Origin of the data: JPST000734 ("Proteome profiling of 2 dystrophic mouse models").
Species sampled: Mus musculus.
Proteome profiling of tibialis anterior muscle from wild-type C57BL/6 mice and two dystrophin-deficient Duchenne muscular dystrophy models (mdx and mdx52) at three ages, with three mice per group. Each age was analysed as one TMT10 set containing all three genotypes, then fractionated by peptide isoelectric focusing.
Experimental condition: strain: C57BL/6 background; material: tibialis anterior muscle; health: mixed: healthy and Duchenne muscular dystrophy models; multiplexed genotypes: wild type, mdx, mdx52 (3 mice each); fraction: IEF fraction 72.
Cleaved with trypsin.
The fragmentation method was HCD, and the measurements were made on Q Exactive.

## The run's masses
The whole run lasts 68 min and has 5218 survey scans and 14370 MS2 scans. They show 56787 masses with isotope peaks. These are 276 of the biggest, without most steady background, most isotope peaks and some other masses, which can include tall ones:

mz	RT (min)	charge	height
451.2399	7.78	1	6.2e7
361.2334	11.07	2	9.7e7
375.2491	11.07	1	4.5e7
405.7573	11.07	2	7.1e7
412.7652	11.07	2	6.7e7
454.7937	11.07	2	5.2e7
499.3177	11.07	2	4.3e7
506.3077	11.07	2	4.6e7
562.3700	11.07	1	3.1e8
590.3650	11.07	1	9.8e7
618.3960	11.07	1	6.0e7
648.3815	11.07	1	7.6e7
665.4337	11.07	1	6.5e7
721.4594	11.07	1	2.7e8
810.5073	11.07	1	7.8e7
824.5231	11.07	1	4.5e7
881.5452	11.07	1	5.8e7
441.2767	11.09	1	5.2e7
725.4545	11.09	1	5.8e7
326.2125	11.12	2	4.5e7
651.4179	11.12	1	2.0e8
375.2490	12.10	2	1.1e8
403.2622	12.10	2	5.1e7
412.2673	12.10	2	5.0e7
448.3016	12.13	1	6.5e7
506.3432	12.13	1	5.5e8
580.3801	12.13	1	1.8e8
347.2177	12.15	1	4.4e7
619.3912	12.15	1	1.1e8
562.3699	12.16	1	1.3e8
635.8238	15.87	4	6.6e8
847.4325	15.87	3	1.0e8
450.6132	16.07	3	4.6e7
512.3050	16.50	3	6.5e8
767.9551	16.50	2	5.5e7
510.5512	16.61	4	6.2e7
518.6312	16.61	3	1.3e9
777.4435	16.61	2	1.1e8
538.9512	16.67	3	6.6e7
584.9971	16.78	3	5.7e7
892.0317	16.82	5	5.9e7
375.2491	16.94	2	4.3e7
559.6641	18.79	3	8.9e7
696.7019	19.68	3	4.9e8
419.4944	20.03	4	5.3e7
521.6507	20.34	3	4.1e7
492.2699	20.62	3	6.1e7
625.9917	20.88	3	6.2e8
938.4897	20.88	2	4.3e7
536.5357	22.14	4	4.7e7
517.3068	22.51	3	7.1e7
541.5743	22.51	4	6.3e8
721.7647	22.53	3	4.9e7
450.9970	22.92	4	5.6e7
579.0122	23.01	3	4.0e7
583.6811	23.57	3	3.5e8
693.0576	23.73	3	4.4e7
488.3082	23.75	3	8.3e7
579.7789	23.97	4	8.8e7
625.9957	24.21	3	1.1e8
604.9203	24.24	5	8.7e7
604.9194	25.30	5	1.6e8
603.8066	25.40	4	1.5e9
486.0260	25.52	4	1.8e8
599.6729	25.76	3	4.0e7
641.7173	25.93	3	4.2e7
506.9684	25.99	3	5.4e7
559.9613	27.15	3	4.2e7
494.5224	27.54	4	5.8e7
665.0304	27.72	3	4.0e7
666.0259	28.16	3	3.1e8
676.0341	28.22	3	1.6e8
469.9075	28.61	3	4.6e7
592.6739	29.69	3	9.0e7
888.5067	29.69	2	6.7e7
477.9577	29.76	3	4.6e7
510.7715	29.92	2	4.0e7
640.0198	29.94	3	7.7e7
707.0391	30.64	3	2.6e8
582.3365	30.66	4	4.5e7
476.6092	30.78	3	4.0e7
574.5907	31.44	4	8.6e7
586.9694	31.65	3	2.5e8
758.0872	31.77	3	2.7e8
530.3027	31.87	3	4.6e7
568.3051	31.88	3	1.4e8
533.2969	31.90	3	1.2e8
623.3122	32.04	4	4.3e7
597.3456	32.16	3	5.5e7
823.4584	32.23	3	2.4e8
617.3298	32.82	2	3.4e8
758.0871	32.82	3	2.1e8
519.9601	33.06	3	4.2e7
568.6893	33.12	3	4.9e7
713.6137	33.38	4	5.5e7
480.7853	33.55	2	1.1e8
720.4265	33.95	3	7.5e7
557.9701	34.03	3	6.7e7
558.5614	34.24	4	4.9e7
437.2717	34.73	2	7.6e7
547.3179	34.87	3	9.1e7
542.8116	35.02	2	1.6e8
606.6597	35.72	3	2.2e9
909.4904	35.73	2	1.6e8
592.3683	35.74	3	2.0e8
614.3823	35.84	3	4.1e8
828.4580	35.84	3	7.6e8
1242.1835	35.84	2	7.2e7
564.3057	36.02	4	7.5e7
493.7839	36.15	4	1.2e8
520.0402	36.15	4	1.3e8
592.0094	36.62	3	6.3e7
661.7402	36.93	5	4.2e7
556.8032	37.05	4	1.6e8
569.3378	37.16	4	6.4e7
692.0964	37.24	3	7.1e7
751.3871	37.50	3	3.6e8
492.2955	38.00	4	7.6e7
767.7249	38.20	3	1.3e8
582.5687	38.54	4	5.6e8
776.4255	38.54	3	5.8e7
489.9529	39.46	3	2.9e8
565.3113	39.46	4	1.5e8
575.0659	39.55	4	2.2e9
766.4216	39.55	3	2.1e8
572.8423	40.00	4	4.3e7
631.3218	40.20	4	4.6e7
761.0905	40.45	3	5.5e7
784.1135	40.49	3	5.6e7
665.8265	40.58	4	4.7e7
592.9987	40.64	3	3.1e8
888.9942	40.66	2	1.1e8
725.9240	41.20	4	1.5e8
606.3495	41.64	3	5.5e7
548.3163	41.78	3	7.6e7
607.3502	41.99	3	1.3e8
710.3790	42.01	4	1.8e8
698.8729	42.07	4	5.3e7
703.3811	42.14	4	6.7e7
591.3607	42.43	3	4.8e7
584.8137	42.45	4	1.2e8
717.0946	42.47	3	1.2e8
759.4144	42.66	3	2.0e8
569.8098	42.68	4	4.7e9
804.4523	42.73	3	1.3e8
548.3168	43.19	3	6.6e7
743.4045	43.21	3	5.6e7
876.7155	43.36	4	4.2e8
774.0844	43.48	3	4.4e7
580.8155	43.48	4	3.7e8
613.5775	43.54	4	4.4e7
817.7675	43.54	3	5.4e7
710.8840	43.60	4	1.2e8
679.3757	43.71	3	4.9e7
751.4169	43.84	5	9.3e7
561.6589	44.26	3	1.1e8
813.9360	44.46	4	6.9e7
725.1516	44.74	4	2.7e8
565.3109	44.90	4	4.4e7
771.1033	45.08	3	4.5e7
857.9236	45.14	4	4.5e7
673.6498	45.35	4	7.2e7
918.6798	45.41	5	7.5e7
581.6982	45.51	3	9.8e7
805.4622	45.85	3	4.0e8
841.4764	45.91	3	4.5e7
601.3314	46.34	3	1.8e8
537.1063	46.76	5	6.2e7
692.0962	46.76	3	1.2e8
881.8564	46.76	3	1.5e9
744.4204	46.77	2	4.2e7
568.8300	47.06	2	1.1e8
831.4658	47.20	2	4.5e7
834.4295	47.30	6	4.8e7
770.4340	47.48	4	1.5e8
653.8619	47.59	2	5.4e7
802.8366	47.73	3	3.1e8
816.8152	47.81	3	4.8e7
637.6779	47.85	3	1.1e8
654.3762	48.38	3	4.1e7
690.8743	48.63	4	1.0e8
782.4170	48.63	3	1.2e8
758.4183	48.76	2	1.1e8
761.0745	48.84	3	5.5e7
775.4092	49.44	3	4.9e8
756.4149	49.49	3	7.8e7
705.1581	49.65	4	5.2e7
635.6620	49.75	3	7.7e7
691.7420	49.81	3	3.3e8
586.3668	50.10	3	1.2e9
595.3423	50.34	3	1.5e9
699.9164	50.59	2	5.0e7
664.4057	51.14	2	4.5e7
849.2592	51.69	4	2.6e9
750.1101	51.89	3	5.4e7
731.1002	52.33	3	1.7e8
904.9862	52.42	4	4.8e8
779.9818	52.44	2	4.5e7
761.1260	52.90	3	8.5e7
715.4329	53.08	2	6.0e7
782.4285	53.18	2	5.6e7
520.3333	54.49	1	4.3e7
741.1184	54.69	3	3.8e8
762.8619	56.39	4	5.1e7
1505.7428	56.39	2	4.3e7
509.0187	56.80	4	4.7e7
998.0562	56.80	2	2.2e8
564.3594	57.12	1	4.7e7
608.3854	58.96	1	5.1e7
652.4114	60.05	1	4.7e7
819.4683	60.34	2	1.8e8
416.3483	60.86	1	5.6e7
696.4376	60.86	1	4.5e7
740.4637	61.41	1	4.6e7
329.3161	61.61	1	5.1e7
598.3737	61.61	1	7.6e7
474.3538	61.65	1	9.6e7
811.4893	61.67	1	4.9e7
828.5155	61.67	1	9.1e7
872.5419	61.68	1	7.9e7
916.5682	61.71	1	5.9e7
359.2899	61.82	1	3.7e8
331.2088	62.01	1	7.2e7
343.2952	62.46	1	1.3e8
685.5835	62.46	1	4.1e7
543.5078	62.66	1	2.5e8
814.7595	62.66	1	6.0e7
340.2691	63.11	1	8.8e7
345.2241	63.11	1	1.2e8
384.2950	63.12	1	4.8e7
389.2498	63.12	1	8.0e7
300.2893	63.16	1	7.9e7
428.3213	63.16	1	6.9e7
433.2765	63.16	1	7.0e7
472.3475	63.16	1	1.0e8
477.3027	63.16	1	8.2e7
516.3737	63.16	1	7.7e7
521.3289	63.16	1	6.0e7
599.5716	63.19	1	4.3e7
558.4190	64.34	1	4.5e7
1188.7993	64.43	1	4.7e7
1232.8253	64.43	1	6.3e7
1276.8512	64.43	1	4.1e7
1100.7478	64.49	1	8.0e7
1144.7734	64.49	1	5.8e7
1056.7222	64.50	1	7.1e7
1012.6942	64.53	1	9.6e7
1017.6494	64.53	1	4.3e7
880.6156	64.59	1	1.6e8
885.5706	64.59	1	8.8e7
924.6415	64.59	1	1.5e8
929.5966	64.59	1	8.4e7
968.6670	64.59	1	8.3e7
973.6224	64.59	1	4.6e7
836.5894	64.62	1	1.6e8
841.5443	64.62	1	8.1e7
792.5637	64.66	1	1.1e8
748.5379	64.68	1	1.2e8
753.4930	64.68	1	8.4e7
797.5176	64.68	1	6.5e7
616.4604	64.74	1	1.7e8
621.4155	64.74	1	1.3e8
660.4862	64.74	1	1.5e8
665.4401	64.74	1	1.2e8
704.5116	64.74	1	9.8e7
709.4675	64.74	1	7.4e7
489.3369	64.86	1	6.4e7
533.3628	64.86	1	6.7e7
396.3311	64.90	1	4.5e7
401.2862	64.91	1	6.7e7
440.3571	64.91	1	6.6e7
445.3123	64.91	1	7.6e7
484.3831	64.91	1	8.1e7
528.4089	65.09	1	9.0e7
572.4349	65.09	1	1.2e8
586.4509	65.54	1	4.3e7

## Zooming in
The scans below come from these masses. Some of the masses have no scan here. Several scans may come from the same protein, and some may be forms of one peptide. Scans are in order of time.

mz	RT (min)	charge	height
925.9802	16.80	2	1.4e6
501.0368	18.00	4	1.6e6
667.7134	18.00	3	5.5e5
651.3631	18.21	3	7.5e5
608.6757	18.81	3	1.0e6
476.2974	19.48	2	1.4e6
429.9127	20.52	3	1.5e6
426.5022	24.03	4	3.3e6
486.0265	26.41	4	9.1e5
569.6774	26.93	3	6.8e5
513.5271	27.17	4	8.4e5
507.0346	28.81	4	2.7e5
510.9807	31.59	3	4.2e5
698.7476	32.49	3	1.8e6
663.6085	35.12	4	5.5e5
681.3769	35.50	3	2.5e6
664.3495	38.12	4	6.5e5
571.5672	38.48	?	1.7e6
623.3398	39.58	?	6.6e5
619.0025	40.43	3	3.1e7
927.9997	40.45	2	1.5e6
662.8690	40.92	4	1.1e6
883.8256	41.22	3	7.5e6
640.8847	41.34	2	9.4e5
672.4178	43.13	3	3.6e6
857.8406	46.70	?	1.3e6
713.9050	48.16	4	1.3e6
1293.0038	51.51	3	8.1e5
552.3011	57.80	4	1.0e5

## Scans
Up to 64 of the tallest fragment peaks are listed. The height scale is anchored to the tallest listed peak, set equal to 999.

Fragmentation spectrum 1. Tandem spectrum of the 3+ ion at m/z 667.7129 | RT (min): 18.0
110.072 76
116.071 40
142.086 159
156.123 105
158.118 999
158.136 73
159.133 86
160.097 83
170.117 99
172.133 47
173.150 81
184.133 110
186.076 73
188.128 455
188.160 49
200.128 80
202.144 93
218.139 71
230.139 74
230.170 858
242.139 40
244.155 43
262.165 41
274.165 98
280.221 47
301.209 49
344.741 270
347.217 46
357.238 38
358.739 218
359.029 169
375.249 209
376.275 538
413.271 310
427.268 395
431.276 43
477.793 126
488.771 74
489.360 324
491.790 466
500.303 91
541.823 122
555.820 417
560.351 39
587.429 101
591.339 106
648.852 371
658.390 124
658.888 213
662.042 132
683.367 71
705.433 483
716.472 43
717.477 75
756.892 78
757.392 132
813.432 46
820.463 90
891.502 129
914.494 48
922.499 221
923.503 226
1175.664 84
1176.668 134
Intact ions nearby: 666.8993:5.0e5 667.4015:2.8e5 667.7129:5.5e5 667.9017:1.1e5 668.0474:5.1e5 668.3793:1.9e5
Best candidate: [TMT6plex]-K[TMT6plex]EHEQADSEIK[TMT6plex]
Match confidence: 99%
Peaks accounted for: 110.072 [immonium H], 230.170 [tag ion], 358.739 [b2++], 376.275 [y1], 427.268 [b3++], 489.360 [y2], 491.790 [b4++], 555.820 [b5++], 587.429 [b1], 591.339 [b6++], 648.852 [b7++], 662.042 [precursor-NH3+++], 683.367 [b8-H2O++], 705.433 [y4], 716.472 [b2], 756.892 [b9++], 757.392 [b9++ iso1], 813.432 [b10++], 820.463 [y5], 891.502 [y6]

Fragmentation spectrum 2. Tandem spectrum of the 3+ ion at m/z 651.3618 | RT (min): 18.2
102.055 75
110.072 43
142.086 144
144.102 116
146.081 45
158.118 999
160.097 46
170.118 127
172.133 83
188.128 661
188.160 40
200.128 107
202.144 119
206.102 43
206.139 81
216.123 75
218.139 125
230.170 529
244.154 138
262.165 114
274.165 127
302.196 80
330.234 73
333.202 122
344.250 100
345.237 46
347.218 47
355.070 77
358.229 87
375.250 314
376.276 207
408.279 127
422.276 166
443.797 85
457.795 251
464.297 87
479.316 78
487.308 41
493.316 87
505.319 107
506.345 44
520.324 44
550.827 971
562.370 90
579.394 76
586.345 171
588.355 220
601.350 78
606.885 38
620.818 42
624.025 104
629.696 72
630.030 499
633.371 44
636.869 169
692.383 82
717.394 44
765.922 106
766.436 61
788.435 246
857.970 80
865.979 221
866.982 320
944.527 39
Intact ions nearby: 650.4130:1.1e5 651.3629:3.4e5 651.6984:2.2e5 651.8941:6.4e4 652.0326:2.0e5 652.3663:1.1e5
Best candidate: [TMT6plex]-QK[TMT6plex]QAADAEM[Oxidation]EK[TMT6plex]
Match confidence: 99%
Peaks accounted for: 102.055 [immonium E], 230.170 [tag ion], 244.154 [y2-H2O++], 330.234 [a1], 358.229 [b1], 376.276 [y1], 422.276 [b3++], 457.795 [b4++], 487.308 [y2-H2O], 493.316 [b5++], 505.319 [y2], 550.827 [b6++], 586.345 [b7++], 588.355 [y3-CH4SO], 630.030 [precursor-CH4SO+++], 717.394 [y4-CH4SO], 788.435 [y5-CH4SO]

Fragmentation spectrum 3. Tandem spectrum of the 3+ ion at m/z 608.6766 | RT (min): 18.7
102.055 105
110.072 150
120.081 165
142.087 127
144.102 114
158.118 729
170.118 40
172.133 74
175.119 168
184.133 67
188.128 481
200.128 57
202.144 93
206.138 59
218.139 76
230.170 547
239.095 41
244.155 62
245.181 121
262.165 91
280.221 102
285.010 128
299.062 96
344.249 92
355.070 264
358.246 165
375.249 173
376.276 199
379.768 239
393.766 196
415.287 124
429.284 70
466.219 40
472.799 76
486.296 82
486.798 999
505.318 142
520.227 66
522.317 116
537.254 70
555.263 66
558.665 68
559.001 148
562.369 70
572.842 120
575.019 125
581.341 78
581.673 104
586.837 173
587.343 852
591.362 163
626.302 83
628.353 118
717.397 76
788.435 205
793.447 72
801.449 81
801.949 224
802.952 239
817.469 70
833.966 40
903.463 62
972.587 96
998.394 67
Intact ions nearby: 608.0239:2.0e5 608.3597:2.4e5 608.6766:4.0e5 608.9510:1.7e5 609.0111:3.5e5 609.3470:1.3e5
Compared with scan 2, the neutral mass is about 128.06 Da lighter. Recurring here: scan 2's y1 and y2. Shifted by that mass, divided by the ion's charge: scan 2's b3++ to 358.246 (b2++ here), b4++ to 393.766 (b3++ here), b5++ to 429.284 (b4++ here), b6++ to 486.798 (b5++ here), b7++ to 522.317 (b6++ here).
Best candidate: [TMT6plex]-K[TMT6plex]QAADAEM[Oxidation]EK[TMT6plex]
Match confidence: 99%
Peaks accounted for: 102.055 [immonium E], 230.170 [tag ion], 244.155 [y2-H2O++], 358.246 [b2++], 376.276 [y1], 393.766 [b3++], 429.284 [b4++], 486.798 [b5++], 505.318 [y2], 522.317 [b6++], 586.837 [b7++], 587.343 [precursor-CH4SO+++], 717.397 [y4-CH4SO], 788.435 [y5-CH4SO], 903.463 [y6-CH4SO], 972.587 [b5]

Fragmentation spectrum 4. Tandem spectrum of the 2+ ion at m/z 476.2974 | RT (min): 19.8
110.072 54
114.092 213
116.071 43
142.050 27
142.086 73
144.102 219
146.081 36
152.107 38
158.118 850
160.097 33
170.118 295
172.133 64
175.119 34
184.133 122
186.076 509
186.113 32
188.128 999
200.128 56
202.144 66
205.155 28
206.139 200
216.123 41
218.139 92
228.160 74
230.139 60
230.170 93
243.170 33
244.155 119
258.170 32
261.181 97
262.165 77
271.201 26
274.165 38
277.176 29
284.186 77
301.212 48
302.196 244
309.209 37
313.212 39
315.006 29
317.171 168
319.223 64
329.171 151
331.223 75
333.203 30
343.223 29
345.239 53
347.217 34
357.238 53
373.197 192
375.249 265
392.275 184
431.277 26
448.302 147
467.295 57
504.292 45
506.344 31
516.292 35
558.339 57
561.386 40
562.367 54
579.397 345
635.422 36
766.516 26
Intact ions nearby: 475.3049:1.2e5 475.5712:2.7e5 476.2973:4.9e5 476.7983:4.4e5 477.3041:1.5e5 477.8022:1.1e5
Best candidate: no peptide assigned

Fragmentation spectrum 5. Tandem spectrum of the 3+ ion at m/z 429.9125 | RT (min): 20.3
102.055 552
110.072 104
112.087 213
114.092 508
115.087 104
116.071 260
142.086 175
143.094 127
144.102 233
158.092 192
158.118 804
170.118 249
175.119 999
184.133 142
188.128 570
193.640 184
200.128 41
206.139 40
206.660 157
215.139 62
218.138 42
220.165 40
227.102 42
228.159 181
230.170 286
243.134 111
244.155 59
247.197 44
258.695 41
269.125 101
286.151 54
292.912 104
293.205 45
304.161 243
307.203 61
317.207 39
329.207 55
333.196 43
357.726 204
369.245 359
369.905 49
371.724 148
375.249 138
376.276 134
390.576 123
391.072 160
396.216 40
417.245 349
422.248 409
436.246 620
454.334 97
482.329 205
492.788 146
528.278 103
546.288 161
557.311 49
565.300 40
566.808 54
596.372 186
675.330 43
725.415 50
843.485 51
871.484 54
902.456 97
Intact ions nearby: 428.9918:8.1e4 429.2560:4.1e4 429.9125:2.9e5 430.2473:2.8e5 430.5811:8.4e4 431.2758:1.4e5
Best candidate: [TMT6plex]-RLNEELER
Match confidence: 50%
Other candidates: [TMT6plex]-RINEEIER, probability 50%
Peaks accounted for (first sequence): 102.055 [immonium E], 112.087 [immonium R-NH3], 158.092 [y1-NH3], 175.119 [y1], 193.640 [b1++], 230.170 [tag ion], 286.151 [y2-H2O], 304.161 [y2], 307.203 [b3++], 371.724 [b4++], 417.245 [y3], 436.246 [b5++], 482.329 [b2-NH3], 492.788 [b6++], 528.278 [y4-H2O], 546.288 [y4], 557.311 [b7++], 596.372 [b3-NH3], 675.330 [y5], 725.415 [b4-NH3], 843.485 [a5], 871.484 [b5], 902.456 [y7]

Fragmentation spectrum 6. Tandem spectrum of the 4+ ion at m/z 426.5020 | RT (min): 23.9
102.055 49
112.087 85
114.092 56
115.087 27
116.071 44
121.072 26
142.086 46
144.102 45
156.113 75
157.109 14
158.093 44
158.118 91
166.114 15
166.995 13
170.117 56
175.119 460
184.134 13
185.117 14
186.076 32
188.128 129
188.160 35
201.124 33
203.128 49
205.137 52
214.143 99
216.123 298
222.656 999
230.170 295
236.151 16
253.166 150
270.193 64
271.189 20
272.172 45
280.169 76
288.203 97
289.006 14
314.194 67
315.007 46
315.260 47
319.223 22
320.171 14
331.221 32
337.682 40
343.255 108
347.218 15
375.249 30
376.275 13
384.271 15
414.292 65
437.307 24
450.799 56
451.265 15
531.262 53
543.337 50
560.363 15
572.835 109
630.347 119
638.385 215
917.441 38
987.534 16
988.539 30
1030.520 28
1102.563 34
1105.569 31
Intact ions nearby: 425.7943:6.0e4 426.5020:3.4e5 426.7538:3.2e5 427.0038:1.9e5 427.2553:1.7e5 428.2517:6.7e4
Best candidate: [TMT6plex]-IAEK[TMT6plex]EDDLRR
Match confidence: 99%
Peaks accounted for: 102.055 [immonium E], 112.087 [immonium R-NH3], 157.109 [y1-H2O], 158.093 [y1-NH3], 166.114 [y2++], 175.119 [y1], 214.143 [y3-NH3++], 222.656 [y3++], 230.170 [tag ion], 270.193 [internal LR], 280.169 [y4++], 314.194 [y2-NH3], 315.260 [a1], 331.221 [y2], 337.682 [y5++], 343.255 [b1], 414.292 [b2], 450.799 [b4++], 543.337 [b3], 572.835 [b6++], 630.347 [b7++]

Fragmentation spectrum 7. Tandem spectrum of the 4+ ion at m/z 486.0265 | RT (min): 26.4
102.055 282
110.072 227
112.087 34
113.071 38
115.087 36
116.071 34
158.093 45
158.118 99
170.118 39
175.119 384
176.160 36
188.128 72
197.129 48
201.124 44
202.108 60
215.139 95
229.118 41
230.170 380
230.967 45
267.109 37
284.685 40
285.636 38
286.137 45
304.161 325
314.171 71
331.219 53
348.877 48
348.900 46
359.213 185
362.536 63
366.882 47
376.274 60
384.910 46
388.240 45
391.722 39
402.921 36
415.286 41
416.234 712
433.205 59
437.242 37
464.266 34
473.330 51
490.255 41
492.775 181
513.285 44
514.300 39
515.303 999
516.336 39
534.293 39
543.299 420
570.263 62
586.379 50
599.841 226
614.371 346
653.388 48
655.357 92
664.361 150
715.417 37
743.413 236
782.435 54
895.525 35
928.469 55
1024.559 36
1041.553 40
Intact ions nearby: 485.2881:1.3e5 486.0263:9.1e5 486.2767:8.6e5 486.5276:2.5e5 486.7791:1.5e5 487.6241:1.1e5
Best candidate: [TMT6plex]-EGVVEITGK[TMT6plex]HEER
Match confidence: 99%
Peaks accounted for: 102.055 [immonium E], 110.072 [immonium H], 112.087 [immonium R-NH3], 158.093 [y1-NH3], 175.119 [y1], 197.129 [internal IT-H2O], 201.124 [internal VE-CO], 215.139 [internal IT], 229.118 [internal VE], 230.170 [tag ion], 267.109 [internal HE], 285.636 [y4++], 304.161 [y2], 331.219 [a1], 359.213 [b1], 362.536 [y7+++], 388.240 [a2], 415.286 [internal GK[TMT6plex]], 416.234 [b2], 433.205 [y3], 464.266 [y5++], 492.775 [y6++], 515.303 [b3], 516.336 [internal TGK[TMT6plex]], 534.293 [y7-H2O++], 543.299 [y7++], 570.263 [y4], 586.379 [a4], 599.841 [y8++], 614.371 [b4], 655.357 [y9-H2O++], 664.361 [y9++], 715.417 [a5], 743.413 [b5]

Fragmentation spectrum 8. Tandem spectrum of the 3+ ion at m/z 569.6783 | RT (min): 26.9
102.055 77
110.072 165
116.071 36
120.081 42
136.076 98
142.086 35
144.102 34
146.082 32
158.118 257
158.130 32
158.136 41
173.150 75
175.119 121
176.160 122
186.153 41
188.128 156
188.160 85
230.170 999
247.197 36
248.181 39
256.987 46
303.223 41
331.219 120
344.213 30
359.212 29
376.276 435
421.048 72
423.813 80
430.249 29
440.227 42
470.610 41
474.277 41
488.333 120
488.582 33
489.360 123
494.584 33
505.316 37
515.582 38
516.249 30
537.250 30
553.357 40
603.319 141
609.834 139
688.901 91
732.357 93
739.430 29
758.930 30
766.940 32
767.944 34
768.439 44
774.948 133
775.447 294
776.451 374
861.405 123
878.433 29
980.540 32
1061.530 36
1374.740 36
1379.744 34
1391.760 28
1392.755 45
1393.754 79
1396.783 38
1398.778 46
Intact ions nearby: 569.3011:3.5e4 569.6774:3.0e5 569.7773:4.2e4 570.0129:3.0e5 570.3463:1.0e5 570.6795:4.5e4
Best candidate: [TMT6plex]-TE[Methyl]EEEK[TMT6plex]IK[TMT6plex]
Match confidence: 85%
Peaks accounted for: 102.055 [immonium E], 230.170 [tag ion], 303.223 [a1], 331.219 [b1], 376.276 [y1], 423.813 [y3++], 474.277 [b2], 488.333 [y4++], 489.360 [y2], 603.319 [b3], 609.834 [b6++], 688.901 [y7++], 732.357 [b4], 861.405 [b5]

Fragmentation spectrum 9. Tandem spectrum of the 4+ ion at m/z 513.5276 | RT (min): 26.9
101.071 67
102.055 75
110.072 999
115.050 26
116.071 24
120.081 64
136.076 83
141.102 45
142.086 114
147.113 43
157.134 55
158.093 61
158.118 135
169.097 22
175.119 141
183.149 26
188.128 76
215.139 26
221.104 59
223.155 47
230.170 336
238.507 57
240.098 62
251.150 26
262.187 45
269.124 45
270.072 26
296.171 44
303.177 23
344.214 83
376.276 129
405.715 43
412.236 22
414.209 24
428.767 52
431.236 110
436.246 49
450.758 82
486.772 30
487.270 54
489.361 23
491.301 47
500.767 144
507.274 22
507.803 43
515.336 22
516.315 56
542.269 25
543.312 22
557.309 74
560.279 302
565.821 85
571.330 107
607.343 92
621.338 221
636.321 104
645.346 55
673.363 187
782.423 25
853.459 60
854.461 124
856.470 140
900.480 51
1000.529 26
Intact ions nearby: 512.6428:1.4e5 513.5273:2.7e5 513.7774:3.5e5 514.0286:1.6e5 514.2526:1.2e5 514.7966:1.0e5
Best candidate: [TMT6plex]-RK[Succinyl]QEELQHLEQQR
Match confidence: 80%
Peaks accounted for: 101.071 [immonium Q], 102.055 [immonium E], 110.072 [immonium H], 158.093 [y1-NH3], 175.119 [y1], 223.155 [internal HL-CO], 230.170 [tag ion], 251.150 [internal HL], 303.177 [y2], 405.715 [y6++], 414.209 [y3-NH3], 431.236 [y3], 436.246 [b4++], 500.767 [b5++], 542.269 [y4-H2O], 557.309 [b6++], 560.279 [y4], 621.338 [b7++], 673.363 [y5], 854.461 [b4-NH3], 1000.529 [b5]

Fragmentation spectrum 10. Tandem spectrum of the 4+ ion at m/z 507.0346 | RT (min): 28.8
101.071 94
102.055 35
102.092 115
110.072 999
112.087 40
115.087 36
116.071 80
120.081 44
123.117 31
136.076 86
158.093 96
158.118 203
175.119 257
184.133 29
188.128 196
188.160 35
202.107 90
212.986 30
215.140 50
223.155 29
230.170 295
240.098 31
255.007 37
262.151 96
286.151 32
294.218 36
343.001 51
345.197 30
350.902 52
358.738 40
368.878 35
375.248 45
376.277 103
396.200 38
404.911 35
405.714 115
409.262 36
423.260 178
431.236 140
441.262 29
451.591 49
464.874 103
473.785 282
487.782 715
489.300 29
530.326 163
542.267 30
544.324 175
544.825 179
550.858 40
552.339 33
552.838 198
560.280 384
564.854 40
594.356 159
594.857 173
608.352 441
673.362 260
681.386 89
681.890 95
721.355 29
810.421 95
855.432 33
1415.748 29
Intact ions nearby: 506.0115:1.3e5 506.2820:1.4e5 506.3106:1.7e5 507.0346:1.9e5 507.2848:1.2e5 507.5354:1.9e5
Best candidate: [TMT6plex]-K[TMT6plex]Q[Deamidated]EELQHLEQQR
Match confidence: 99%
Peaks accounted for: 101.071 [immonium Q], 102.055 [immonium E], 110.072 [immonium H], 112.087 [immonium R-NH3], 158.093 [y1-NH3], 175.119 [y1], 230.170 [tag ion], 286.151 [y2-NH3], 294.218 [b1++], 358.738 [b2++], 405.714 [y6++], 423.260 [b3++], 431.236 [y3], 451.591 [b7+++], 487.782 [b4++], 542.267 [y4-H2O], 544.324 [b5++], 544.825 [b5++ iso1], 560.280 [y4], 608.352 [b6++], 673.362 [y5], 810.421 [y6]

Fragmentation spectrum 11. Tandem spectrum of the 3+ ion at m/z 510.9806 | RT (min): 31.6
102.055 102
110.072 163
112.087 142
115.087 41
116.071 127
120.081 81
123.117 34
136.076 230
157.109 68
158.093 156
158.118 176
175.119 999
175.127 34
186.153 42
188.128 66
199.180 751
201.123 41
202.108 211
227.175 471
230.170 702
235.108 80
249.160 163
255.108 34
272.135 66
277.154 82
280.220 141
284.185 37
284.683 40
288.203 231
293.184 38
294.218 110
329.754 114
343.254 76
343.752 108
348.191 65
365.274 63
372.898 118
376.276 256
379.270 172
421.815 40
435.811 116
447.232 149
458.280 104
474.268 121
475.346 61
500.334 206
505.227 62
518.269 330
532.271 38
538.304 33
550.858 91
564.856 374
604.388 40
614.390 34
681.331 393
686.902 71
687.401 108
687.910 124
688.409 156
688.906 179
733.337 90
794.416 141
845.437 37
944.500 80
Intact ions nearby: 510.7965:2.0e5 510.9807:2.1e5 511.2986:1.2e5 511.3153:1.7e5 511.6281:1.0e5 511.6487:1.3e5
Best candidate: [TMT6plex]-K[TMT6plex]VALEEVER
Match confidence: 99%
Peaks accounted for: 102.055 [immonium E], 112.087 [immonium R-NH3], 157.109 [y1-H2O], 158.093 [y1-NH3], 175.119 [y1], 230.170 [tag ion], 294.218 [b1++], 343.752 [b2++], 379.270 [b3++], 435.811 [b4++], 500.334 [b5++], 532.271 [y4], 564.856 [b6++], 614.390 [b7++], 845.437 [y7], 944.500 [y8]

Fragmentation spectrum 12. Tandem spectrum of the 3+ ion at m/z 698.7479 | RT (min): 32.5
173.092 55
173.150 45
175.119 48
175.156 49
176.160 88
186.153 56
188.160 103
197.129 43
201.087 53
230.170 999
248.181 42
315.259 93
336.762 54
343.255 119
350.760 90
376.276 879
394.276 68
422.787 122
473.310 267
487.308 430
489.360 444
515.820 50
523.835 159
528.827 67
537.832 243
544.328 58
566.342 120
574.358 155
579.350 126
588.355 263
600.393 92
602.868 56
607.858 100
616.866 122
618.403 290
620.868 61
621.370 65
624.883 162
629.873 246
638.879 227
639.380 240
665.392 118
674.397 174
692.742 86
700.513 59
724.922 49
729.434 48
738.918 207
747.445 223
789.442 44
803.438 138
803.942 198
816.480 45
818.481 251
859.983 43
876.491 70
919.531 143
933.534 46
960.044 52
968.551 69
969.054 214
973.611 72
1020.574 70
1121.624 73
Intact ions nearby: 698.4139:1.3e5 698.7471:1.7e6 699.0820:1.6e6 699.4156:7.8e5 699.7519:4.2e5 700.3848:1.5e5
Best candidate: [TMT6plex]-LK[TMT6plex]SGETTTAEEIK[TMT6plex]
Match confidence: 99%
Peaks accounted for: 173.092 [internal TA], 201.087 [internal AE], 230.170 [tag ion], 315.259 [a1], 343.255 [b1], 350.760 [b2++], 376.276 [y1], 394.276 [b3++], 422.787 [b4++], 487.308 [b5++], 489.360 [y2], 528.827 [b6-H2O++], 537.832 [b6++], 579.350 [b7-H2O++], 588.355 [b7++], 600.393 [y3-H2O], 618.403 [y3], 629.873 [b8-H2O++], 638.879 [b8++], 639.380 [b8++ iso1], 665.392 [b9-H2O++], 674.397 [b9++], 692.742 [precursor-H2O+++], 700.513 [b2], 729.434 [y4-H2O], 738.918 [b10++], 747.445 [y4], 803.438 [b11++], 803.942 [b11++ iso1], 818.481 [y5], 859.983 [b12++], 876.491 [y12++], 919.531 [y6], 973.611 [b5], 1020.574 [y7], 1121.624 [y8]

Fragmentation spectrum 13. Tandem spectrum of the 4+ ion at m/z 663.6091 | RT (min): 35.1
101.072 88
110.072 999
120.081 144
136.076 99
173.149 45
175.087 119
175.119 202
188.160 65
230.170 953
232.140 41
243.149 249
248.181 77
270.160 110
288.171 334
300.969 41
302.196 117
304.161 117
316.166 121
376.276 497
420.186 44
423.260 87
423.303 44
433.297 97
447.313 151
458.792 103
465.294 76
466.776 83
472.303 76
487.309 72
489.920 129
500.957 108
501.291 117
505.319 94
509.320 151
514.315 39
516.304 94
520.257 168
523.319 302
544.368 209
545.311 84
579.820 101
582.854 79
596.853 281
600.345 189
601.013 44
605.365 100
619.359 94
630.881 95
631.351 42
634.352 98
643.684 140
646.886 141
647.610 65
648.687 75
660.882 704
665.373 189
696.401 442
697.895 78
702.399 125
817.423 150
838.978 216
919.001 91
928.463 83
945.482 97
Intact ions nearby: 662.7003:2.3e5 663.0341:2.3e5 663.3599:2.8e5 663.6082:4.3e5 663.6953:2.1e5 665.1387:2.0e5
Best candidate: [TMT6plex]-EK[TMT6plex]ESLFQAHIQDM[Oxidation]NEK[TMT6plex] as its M+1 isotope
Match confidence: 95%
Peaks accounted for: 101.072 [immonium Q], 110.072 [immonium H], 120.081 [immonium F], 230.170 [tag ion], 376.276 [y1], 423.260 [b3++], 466.776 [b4++], 487.309 [y2-H2O], 505.319 [y2], 514.315 [b5-H2O++], 523.319 [b5++], 596.853 [b6++], 619.359 [y3], 660.882 [b7++], 696.401 [b8++], 702.399 [y4-CH4SO], 817.423 [y5-CH4SO], 945.482 [y6-CH4SO]

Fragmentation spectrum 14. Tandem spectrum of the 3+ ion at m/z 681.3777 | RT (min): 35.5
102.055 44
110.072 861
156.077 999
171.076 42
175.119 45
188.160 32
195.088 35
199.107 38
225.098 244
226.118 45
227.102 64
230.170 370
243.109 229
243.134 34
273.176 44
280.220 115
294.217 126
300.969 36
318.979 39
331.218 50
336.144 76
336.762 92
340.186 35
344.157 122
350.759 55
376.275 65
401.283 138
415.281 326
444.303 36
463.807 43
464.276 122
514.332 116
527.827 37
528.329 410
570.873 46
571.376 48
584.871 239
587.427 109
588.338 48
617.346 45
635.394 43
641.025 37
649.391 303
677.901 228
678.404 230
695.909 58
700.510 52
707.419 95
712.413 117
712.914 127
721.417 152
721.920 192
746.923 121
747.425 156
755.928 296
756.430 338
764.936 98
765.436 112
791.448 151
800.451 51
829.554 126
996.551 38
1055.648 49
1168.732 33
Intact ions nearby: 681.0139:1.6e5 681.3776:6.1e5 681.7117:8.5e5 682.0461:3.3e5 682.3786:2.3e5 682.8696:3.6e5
Best candidate: [TMT6plex]-K[TMT6plex]IEPELEGSSAVTSH
Match confidence: 99%
Peaks accounted for: 102.055 [immonium E], 110.072 [immonium H], 156.077 [y1], 199.107 [internal EP-CO], 225.098 [y2-H2O], 227.102 [internal EP], 230.170 [tag ion], 243.109 [y2], 243.134 [internal IE], 294.217 [b1++], 340.186 [internal IEP], 344.157 [y3], 350.759 [b2++], 415.281 [b3++], 463.807 [b4++], 528.329 [b5++], 584.871 [b6++], 587.427 [b1], 649.391 [b7++], 677.901 [b8++], 678.404 [b8++ iso1], 700.510 [b2], 712.413 [b9-H2O++], 712.914 [b9-H2O++ iso1], 721.417 [b9++], 721.920 [b9++ iso1], 755.928 [b10-H2O++], 756.430 [b10-H2O++ iso1], 764.936 [b10++], 765.436 [b10++ iso1], 791.448 [b11-H2O++], 800.451 [b11++], 829.554 [b3], 1055.648 [b5], 1168.732 [b6]

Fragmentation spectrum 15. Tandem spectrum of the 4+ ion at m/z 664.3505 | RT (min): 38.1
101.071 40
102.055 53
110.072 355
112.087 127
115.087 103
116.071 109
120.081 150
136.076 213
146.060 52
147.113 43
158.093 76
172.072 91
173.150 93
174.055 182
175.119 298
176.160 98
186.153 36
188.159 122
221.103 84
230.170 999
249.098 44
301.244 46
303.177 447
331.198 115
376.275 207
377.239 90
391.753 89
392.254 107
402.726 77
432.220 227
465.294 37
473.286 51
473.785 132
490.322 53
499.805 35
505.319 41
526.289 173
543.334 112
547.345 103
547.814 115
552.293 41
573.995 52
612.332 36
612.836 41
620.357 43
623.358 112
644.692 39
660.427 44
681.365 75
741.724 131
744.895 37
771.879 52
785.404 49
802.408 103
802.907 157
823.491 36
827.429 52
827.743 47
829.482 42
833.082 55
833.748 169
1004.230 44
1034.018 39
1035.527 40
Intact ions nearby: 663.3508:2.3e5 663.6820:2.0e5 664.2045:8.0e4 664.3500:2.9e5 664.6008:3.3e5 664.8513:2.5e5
Best candidate: [TMT6plex]-FLGLYRDEHQDFK[TMT6plex]DEQR
Match confidence: 99%
Peaks accounted for: 101.071 [immonium Q], 102.055 [immonium E], 110.072 [immonium H], 112.087 [immonium R-NH3], 120.081 [immonium F], 136.076 [immonium Y], 158.093 [y1-NH3], 175.119 [y1], 230.170 [tag ion], 303.177 [y2], 377.239 [b1], 432.220 [y3], 490.322 [b2], 526.289 [y6++], 547.345 [b3], 547.814 [b7++], 612.332 [b8++], 612.836 [b8++ iso1], 620.357 [internal DFK[TMT6plex]], 660.427 [b4], 741.724 [b14+++], 744.895 [b10++], 771.879 [y10-H2O++], 802.408 [b11++], 802.907 [b11++ iso1], 823.491 [b5], 827.429 [b16+++]

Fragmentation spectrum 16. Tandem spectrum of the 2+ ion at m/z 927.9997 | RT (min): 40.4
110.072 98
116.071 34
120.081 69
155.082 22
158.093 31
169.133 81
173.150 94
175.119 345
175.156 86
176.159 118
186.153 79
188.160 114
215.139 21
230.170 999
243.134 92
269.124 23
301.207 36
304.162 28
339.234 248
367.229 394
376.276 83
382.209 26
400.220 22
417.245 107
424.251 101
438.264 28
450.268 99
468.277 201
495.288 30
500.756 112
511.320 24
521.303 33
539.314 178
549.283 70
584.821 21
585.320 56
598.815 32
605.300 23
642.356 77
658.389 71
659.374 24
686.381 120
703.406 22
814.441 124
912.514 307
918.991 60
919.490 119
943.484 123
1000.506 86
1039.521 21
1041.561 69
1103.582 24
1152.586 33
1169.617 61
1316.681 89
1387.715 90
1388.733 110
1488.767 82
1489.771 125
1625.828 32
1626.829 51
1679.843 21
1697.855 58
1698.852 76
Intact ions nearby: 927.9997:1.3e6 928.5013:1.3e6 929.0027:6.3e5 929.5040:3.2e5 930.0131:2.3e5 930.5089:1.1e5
Best candidate: [TMT6plex]-HTAFQEGPVLELER
Match confidence: 99%
Peaks accounted for: 110.072 [immonium H], 120.081 [immonium F], 155.082 [internal GP], 158.093 [y1-NH3], 175.119 [y1], 215.139 [internal LE-CO], 230.170 [tag ion], 243.134 [internal LE], 304.162 [y2], 339.234 [a1], 367.229 [b1], 400.220 [y3-NH3], 417.245 [y3], 450.268 [b2-H2O], 468.277 [b2], 500.756 [b7++], 511.320 [a3], 521.303 [b3-H2O], 539.314 [b3], 549.283 [b8++], 598.815 [b9++], 658.389 [a4], 659.374 [y5], 686.381 [b4], 814.441 [b5], 912.514 [y8], 918.991 [precursor-H2O++], 919.490 [precursor-NH3++], 943.484 [b6], 1000.506 [b7], 1041.561 [y9], 1152.586 [y10-NH3], 1169.617 [y10], 1316.681 [y11], 1387.715 [y12], 1488.767 [y13], 1489.771 [y13 iso1]

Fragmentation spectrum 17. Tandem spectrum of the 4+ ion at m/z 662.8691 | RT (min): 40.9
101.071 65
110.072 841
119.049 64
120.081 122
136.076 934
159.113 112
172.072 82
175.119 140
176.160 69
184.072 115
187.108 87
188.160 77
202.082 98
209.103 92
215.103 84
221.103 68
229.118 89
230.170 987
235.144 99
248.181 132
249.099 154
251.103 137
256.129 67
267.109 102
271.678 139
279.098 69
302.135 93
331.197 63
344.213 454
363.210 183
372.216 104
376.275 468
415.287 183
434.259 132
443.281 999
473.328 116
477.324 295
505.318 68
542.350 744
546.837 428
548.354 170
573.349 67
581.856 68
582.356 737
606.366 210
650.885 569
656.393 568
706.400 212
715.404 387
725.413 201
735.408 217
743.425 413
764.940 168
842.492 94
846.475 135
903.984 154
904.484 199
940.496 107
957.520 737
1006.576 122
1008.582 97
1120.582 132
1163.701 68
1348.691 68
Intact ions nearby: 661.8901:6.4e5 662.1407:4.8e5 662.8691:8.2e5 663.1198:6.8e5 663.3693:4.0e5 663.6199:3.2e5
Best candidate: [TMT6plex]-NVVNSVDYVEHAK[TMT6plex]EETK[TMT6plex]
Match confidence: 99%
Peaks accounted for: 110.072 [immonium H], 136.076 [immonium Y], 159.113 [internal SV-CO], 184.072 [internal NS-H2O], 187.108 [internal SV], 202.082 [internal NS], 209.103 [internal HA], 215.103 [internal VD], 229.118 [internal VE], 230.170 [tag ion], 249.099 [internal EH-H2O], 251.103 [internal DY-CO], 267.109 [internal EH], 279.098 [internal DY], 302.135 [internal SVD], 344.213 [b1], 376.275 [y1], 415.287 [a2], 434.259 [y7+++], 443.281 [b2], 477.324 [y2], 542.350 [b3], 546.837 [y5++], 573.349 [y6-H2O++], 582.356 [y6++], 606.366 [y3], 650.885 [y7++], 656.393 [b4], 706.400 [y8-H2O++], 715.404 [y8++], 725.413 [b5-H2O], 735.408 [y4], 743.425 [b5], 764.940 [y9++], 842.492 [b6], 846.475 [y10++], 903.984 [y11++], 904.484 [y11++ iso1], 940.496 [b7-NH3], 957.520 [b7], 1120.582 [b8], 1163.701 [y6], 1348.691 [b10]

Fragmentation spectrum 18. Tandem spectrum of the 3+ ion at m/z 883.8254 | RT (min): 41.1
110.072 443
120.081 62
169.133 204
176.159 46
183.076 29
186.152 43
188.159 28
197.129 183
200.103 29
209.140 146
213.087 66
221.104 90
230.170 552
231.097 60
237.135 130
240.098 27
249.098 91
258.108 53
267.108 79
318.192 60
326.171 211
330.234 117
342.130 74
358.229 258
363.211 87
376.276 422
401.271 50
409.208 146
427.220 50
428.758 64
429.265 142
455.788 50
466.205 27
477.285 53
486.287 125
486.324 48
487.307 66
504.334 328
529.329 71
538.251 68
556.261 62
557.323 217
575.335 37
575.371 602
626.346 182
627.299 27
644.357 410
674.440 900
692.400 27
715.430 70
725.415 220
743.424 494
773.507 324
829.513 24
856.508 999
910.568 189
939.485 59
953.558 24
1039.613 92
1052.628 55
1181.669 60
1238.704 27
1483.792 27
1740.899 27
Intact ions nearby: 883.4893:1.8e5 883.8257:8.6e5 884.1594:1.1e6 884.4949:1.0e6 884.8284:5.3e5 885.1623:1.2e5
Best candidate: [TMT6plex]-QAGASVLPVETEAQEHVVAQK[TMT6plex]
Match confidence: 99%
Peaks accounted for: 110.072 [immonium H], 169.133 [internal PV-CO], 197.129 [internal PV], 200.103 [internal AQ], 209.140 [internal HV-CO], 213.087 [internal ET-H2O], 230.170 [tag ion], 231.097 [internal ET], 237.135 [internal HV], 240.098 [internal QE-H2O], 249.098 [internal EH-H2O], 258.108 [internal QE], 267.108 [internal EH], 326.171 [internal PVE], 330.234 [a1], 358.229 [b1], 376.276 [y1], 401.271 [a2], 427.220 [internal PVET], 429.265 [b2], 455.788 [y6++], 466.205 [internal AQEH], 486.287 [b3], 486.324 [y2-H2O], 487.307 [y2-NH3], 504.334 [y2], 529.329 [a4], 556.261 [internal PVETE], 557.323 [b4], 575.335 [y8-H2O++], 575.371 [y3], 626.346 [b5-H2O], 627.299 [internal PVETEA], 644.357 [b5], 674.440 [y4], 715.430 [a6], 725.415 [b6-H2O], 743.424 [b6], 773.507 [y5], 856.508 [b7], 910.568 [y6], 953.558 [b8], 1039.613 [y7], 1052.628 [b9], 1181.669 [b10], 1238.704 [y9]

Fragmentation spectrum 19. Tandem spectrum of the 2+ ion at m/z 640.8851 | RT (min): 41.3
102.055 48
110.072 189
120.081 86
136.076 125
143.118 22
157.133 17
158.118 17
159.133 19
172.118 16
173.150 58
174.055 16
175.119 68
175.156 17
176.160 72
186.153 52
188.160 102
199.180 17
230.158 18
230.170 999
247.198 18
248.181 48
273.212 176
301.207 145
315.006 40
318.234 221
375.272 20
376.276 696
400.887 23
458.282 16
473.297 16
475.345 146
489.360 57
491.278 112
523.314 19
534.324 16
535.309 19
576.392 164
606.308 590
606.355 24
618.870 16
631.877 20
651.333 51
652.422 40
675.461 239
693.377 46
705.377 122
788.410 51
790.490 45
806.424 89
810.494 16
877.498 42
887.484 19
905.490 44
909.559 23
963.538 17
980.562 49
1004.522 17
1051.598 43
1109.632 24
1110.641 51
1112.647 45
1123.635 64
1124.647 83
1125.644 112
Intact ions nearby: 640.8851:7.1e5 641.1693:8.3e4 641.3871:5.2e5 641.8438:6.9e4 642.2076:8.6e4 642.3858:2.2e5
Best candidate: [TMT6plex]-AW[Trp->Kynurenin]DVTVK[TMT6plex]
Match confidence: 90%
Peaks accounted for: 230.170 [tag ion], 273.212 [a1], 301.207 [b1], 376.276 [y1], 475.345 [y2], 491.278 [b2], 576.392 [y3], 606.308 [b3], 631.877 [precursor-H2O++], 675.461 [y4], 705.377 [b4], 788.410 [b5-H2O], 790.490 [y5], 806.424 [b5], 877.498 [a6], 887.484 [b6-H2O], 905.490 [b6], 963.538 [y6-NH3], 980.562 [y6]

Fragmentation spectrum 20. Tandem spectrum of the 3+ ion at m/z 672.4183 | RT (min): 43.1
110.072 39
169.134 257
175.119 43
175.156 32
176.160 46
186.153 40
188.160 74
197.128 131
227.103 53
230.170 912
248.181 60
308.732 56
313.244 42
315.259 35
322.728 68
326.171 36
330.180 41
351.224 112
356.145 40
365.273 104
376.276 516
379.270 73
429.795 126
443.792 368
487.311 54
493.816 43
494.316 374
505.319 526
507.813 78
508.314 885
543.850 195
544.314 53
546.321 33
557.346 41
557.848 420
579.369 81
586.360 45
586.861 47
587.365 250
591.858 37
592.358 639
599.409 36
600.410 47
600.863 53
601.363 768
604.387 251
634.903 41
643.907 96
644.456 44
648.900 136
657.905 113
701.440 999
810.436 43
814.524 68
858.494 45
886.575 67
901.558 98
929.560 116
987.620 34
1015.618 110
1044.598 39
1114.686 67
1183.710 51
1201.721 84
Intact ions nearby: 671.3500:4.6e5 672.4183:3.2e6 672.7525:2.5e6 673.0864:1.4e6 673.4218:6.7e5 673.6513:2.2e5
Best candidate: [TMT6plex]-GK[TMT6plex]IEEVSLPVEK[TMT6plex]
Match confidence: 99%
Peaks accounted for: 169.134 [internal PV-CO], 197.128 [internal PV], 230.170 [tag ion], 322.728 [b2++], 326.171 [internal PVE], 351.224 [y4++], 376.276 [y1], 379.270 [b3++], 443.792 [b4++], 487.311 [y2-H2O], 505.319 [y2], 508.314 [b5++], 557.848 [b6++], 587.365 [y3-NH3], 592.358 [b7-H2O++], 601.363 [b7++], 604.387 [y3], 644.456 [b2], 648.900 [b8-H2O++], 657.905 [b8++], 701.440 [y4], 814.524 [y5], 886.575 [b4], 901.558 [y6], 987.620 [a5], 1015.618 [b5], 1114.686 [b6], 1183.710 [b7-H2O], 1201.721 [b7]

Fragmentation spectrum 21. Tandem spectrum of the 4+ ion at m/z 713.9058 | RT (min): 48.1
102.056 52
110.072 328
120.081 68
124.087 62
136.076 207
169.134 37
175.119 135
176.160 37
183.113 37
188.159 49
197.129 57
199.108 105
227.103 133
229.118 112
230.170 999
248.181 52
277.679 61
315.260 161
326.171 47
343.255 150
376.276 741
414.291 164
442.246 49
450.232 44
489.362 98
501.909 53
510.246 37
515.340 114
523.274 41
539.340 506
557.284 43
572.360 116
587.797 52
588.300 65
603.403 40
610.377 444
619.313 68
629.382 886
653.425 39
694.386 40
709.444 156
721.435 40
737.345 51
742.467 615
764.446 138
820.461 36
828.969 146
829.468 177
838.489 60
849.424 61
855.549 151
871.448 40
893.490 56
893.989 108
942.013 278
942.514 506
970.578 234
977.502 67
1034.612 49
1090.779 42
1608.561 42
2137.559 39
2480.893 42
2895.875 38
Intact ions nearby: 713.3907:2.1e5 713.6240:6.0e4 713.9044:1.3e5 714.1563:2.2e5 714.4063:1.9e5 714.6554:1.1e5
Best candidate: [TMT6plex]-IATGGIIDPEESHRLPVEVAYK[TMT6plex]
Match confidence: 99%
Peaks accounted for: 102.056 [immonium E], 110.072 [immonium H], 136.076 [immonium Y], 169.134 [internal PV-CO], 197.129 [internal PV], 199.108 [internal PE-CO], 227.103 [internal PE], 229.118 [internal ID], 230.170 [tag ion], 315.260 [a1], 326.171 [internal IDP], 343.255 [b1], 376.276 [y1], 414.291 [b2], 510.246 [internal ESHR], 515.340 [b3], 539.340 [y2], 572.360 [b4], 610.377 [y3], 629.382 [b5], 709.444 [y4], 742.467 [b6], 764.446 [y11++], 828.969 [y12++], 829.468 [y12++ iso1], 838.489 [y5], 855.549 [b7], 893.490 [y13++], 893.989 [y13++ iso1], 942.013 [y14++], 942.514 [y14++ iso1], 970.578 [b8], 1034.612 [y7]

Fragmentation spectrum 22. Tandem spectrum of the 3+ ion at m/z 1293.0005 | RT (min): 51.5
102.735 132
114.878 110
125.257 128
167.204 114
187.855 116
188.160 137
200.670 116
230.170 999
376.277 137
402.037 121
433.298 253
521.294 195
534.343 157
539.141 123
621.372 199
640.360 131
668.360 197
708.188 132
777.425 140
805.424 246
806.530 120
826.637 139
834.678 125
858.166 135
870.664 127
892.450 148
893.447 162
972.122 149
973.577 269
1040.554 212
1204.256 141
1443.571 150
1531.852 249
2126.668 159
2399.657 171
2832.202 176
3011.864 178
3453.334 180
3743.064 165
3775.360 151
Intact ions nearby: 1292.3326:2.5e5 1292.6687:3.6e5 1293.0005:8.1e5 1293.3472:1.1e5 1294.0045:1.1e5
Best candidate: [TMT6plex]-FGSFHSPALEDADFDGK[TMT6plex]PM[Oxidation]VLVAGQYSTGK[TMT6plex] as its M+2 isotope
Match confidence: 70%
Other candidates: [TMT6plex]-FGSFHSP[Oxidation]ALEDADFDGK[TMT6plex]PMVLVAGQYSTGK[TMT6plex] as its M+2 isotope, probability 10%; [TMT6plex]-FGSFHSPALEDADFDGK[TMT6plex]P[Oxidation]MVLVAGQYSTGK[TMT6plex] as its M+2 isotope, probability 10%
Peaks accounted for (first sequence): 230.170 [tag ion], 376.277 [y1], 433.298 [y2], 521.294 [b3], 534.343 [y3], 621.372 [y4], 668.360 [b4], 777.425 [a5], 805.424 [b5], 892.450 [b6], 893.447 [b6 iso1], 1040.554 [y8]

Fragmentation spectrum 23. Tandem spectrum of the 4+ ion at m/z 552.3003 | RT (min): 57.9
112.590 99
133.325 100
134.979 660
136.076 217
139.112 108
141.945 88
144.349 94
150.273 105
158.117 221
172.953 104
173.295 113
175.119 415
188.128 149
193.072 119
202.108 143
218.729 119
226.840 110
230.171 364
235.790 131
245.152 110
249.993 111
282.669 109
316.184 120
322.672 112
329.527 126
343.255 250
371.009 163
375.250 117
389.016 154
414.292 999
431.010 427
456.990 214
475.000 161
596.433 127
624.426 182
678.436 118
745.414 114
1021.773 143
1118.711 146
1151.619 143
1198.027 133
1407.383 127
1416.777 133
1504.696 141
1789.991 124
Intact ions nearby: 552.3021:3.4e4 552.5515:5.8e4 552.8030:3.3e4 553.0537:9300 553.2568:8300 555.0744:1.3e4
Best candidate: not identified

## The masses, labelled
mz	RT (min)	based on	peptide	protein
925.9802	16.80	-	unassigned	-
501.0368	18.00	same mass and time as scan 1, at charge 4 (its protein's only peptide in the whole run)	[TMT6plex]-K[TMT6plex]EHEQADSEIK[TMT6plex]	Trip11 (rests on one peptide)
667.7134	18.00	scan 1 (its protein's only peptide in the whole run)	[TMT6plex]-K[TMT6plex]EHEQADSEIK[TMT6plex]	Trip11 (rests on one peptide)
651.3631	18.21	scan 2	[TMT6plex]-QK[TMT6plex]QAADAEM[Oxidation]EK[TMT6plex]	Plec
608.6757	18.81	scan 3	[TMT6plex]-K[TMT6plex]QAADAEM[Oxidation]EK[TMT6plex]	Plec
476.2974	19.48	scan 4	unassigned	-
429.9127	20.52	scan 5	[TMT6plex]-RLNEELER (I or L uncertain)	Cdc42bpb (or a close relative)
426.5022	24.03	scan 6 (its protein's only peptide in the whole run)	[TMT6plex]-IAEK[TMT6plex]EDDLRR	Golga4 (rests on one peptide)
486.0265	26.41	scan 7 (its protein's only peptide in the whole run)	[TMT6plex]-EGVVEITGK[TMT6plex]HEER	Hspb1 (rests on one peptide)
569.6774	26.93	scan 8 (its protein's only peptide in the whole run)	[TMT6plex]-TE[Methyl]EEEK[TMT6plex]IK[TMT6plex]	Uchl3 (or a close relative) (rests on one peptide)
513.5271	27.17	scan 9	[TMT6plex]-RK[Succinyl]QEELQHLEQQR (uncertain)	Plec, if the peptide is right
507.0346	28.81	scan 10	[TMT6plex]-K[TMT6plex]Q[Deamidated]EELQHLEQQR	Plec
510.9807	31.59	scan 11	[TMT6plex]-K[TMT6plex]VALEEVER	Plec
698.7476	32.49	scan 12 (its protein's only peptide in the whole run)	[TMT6plex]-LK[TMT6plex]SGETTTAEEIK[TMT6plex]	Acsf2 (rests on one peptide)
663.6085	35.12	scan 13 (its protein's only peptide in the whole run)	[TMT6plex]-EK[TMT6plex]ESLFQAHIQDM[Oxidation]NEK[TMT6plex] as its M+1 isotope	Golga4 (rests on one peptide)
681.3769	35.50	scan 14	[TMT6plex]-K[TMT6plex]IEPELEGSSAVTSH	Gpi
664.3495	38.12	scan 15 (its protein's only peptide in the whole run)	[TMT6plex]-FLGLYRDEHQDFK[TMT6plex]DEQR	Mrps33 (rests on one peptide)
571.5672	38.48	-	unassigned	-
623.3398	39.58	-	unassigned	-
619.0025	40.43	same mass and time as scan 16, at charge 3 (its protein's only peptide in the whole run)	[TMT6plex]-HTAFQEGPVLELER	Mmab (rests on one peptide)
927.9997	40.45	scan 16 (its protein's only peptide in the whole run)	[TMT6plex]-HTAFQEGPVLELER	Mmab (rests on one peptide)
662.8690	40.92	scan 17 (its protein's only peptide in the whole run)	[TMT6plex]-NVVNSVDYVEHAK[TMT6plex]EETK[TMT6plex]	Stx2 (rests on one peptide)
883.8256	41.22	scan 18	[TMT6plex]-QAGASVLPVETEAQEHVVAQK[TMT6plex]	Epb41l2
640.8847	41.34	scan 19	[TMT6plex]-AW[Trp->Kynurenin]DVTVK[TMT6plex]	Pygm
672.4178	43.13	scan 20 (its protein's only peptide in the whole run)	[TMT6plex]-GK[TMT6plex]IEEVSLPVEK[TMT6plex]	Prmt3 (rests on one peptide)
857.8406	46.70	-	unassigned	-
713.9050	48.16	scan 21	[TMT6plex]-IATGGIIDPEESHRLPVEVAYK[TMT6plex]	Plec
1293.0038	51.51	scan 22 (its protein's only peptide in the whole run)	[TMT6plex]-FGSFHSPALEDADFDGK[TMT6plex]PM[Oxidation]VLVAGQYSTGK[TMT6plex] as its M+2 isotope (site uncertain)	Ehd2 (rests on one peptide)
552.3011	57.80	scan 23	unassigned	-

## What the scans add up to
- Scans 2, 3, 10, 11 and 21: 5 peptides of Plectin (Plec, Q9QXS1). These scans cover residues 2150-2158, 2304-2314, 2714-2725 and 4191-4212 of its 4691 residues. Scan 9 may belong here too.
- Scans 6 and 13: 2 peptides of Golgin subfamily A member 4 (Golga4, Q91VW5). These scans cover residues 679-694 and 2056-2065 of its 2238 residues.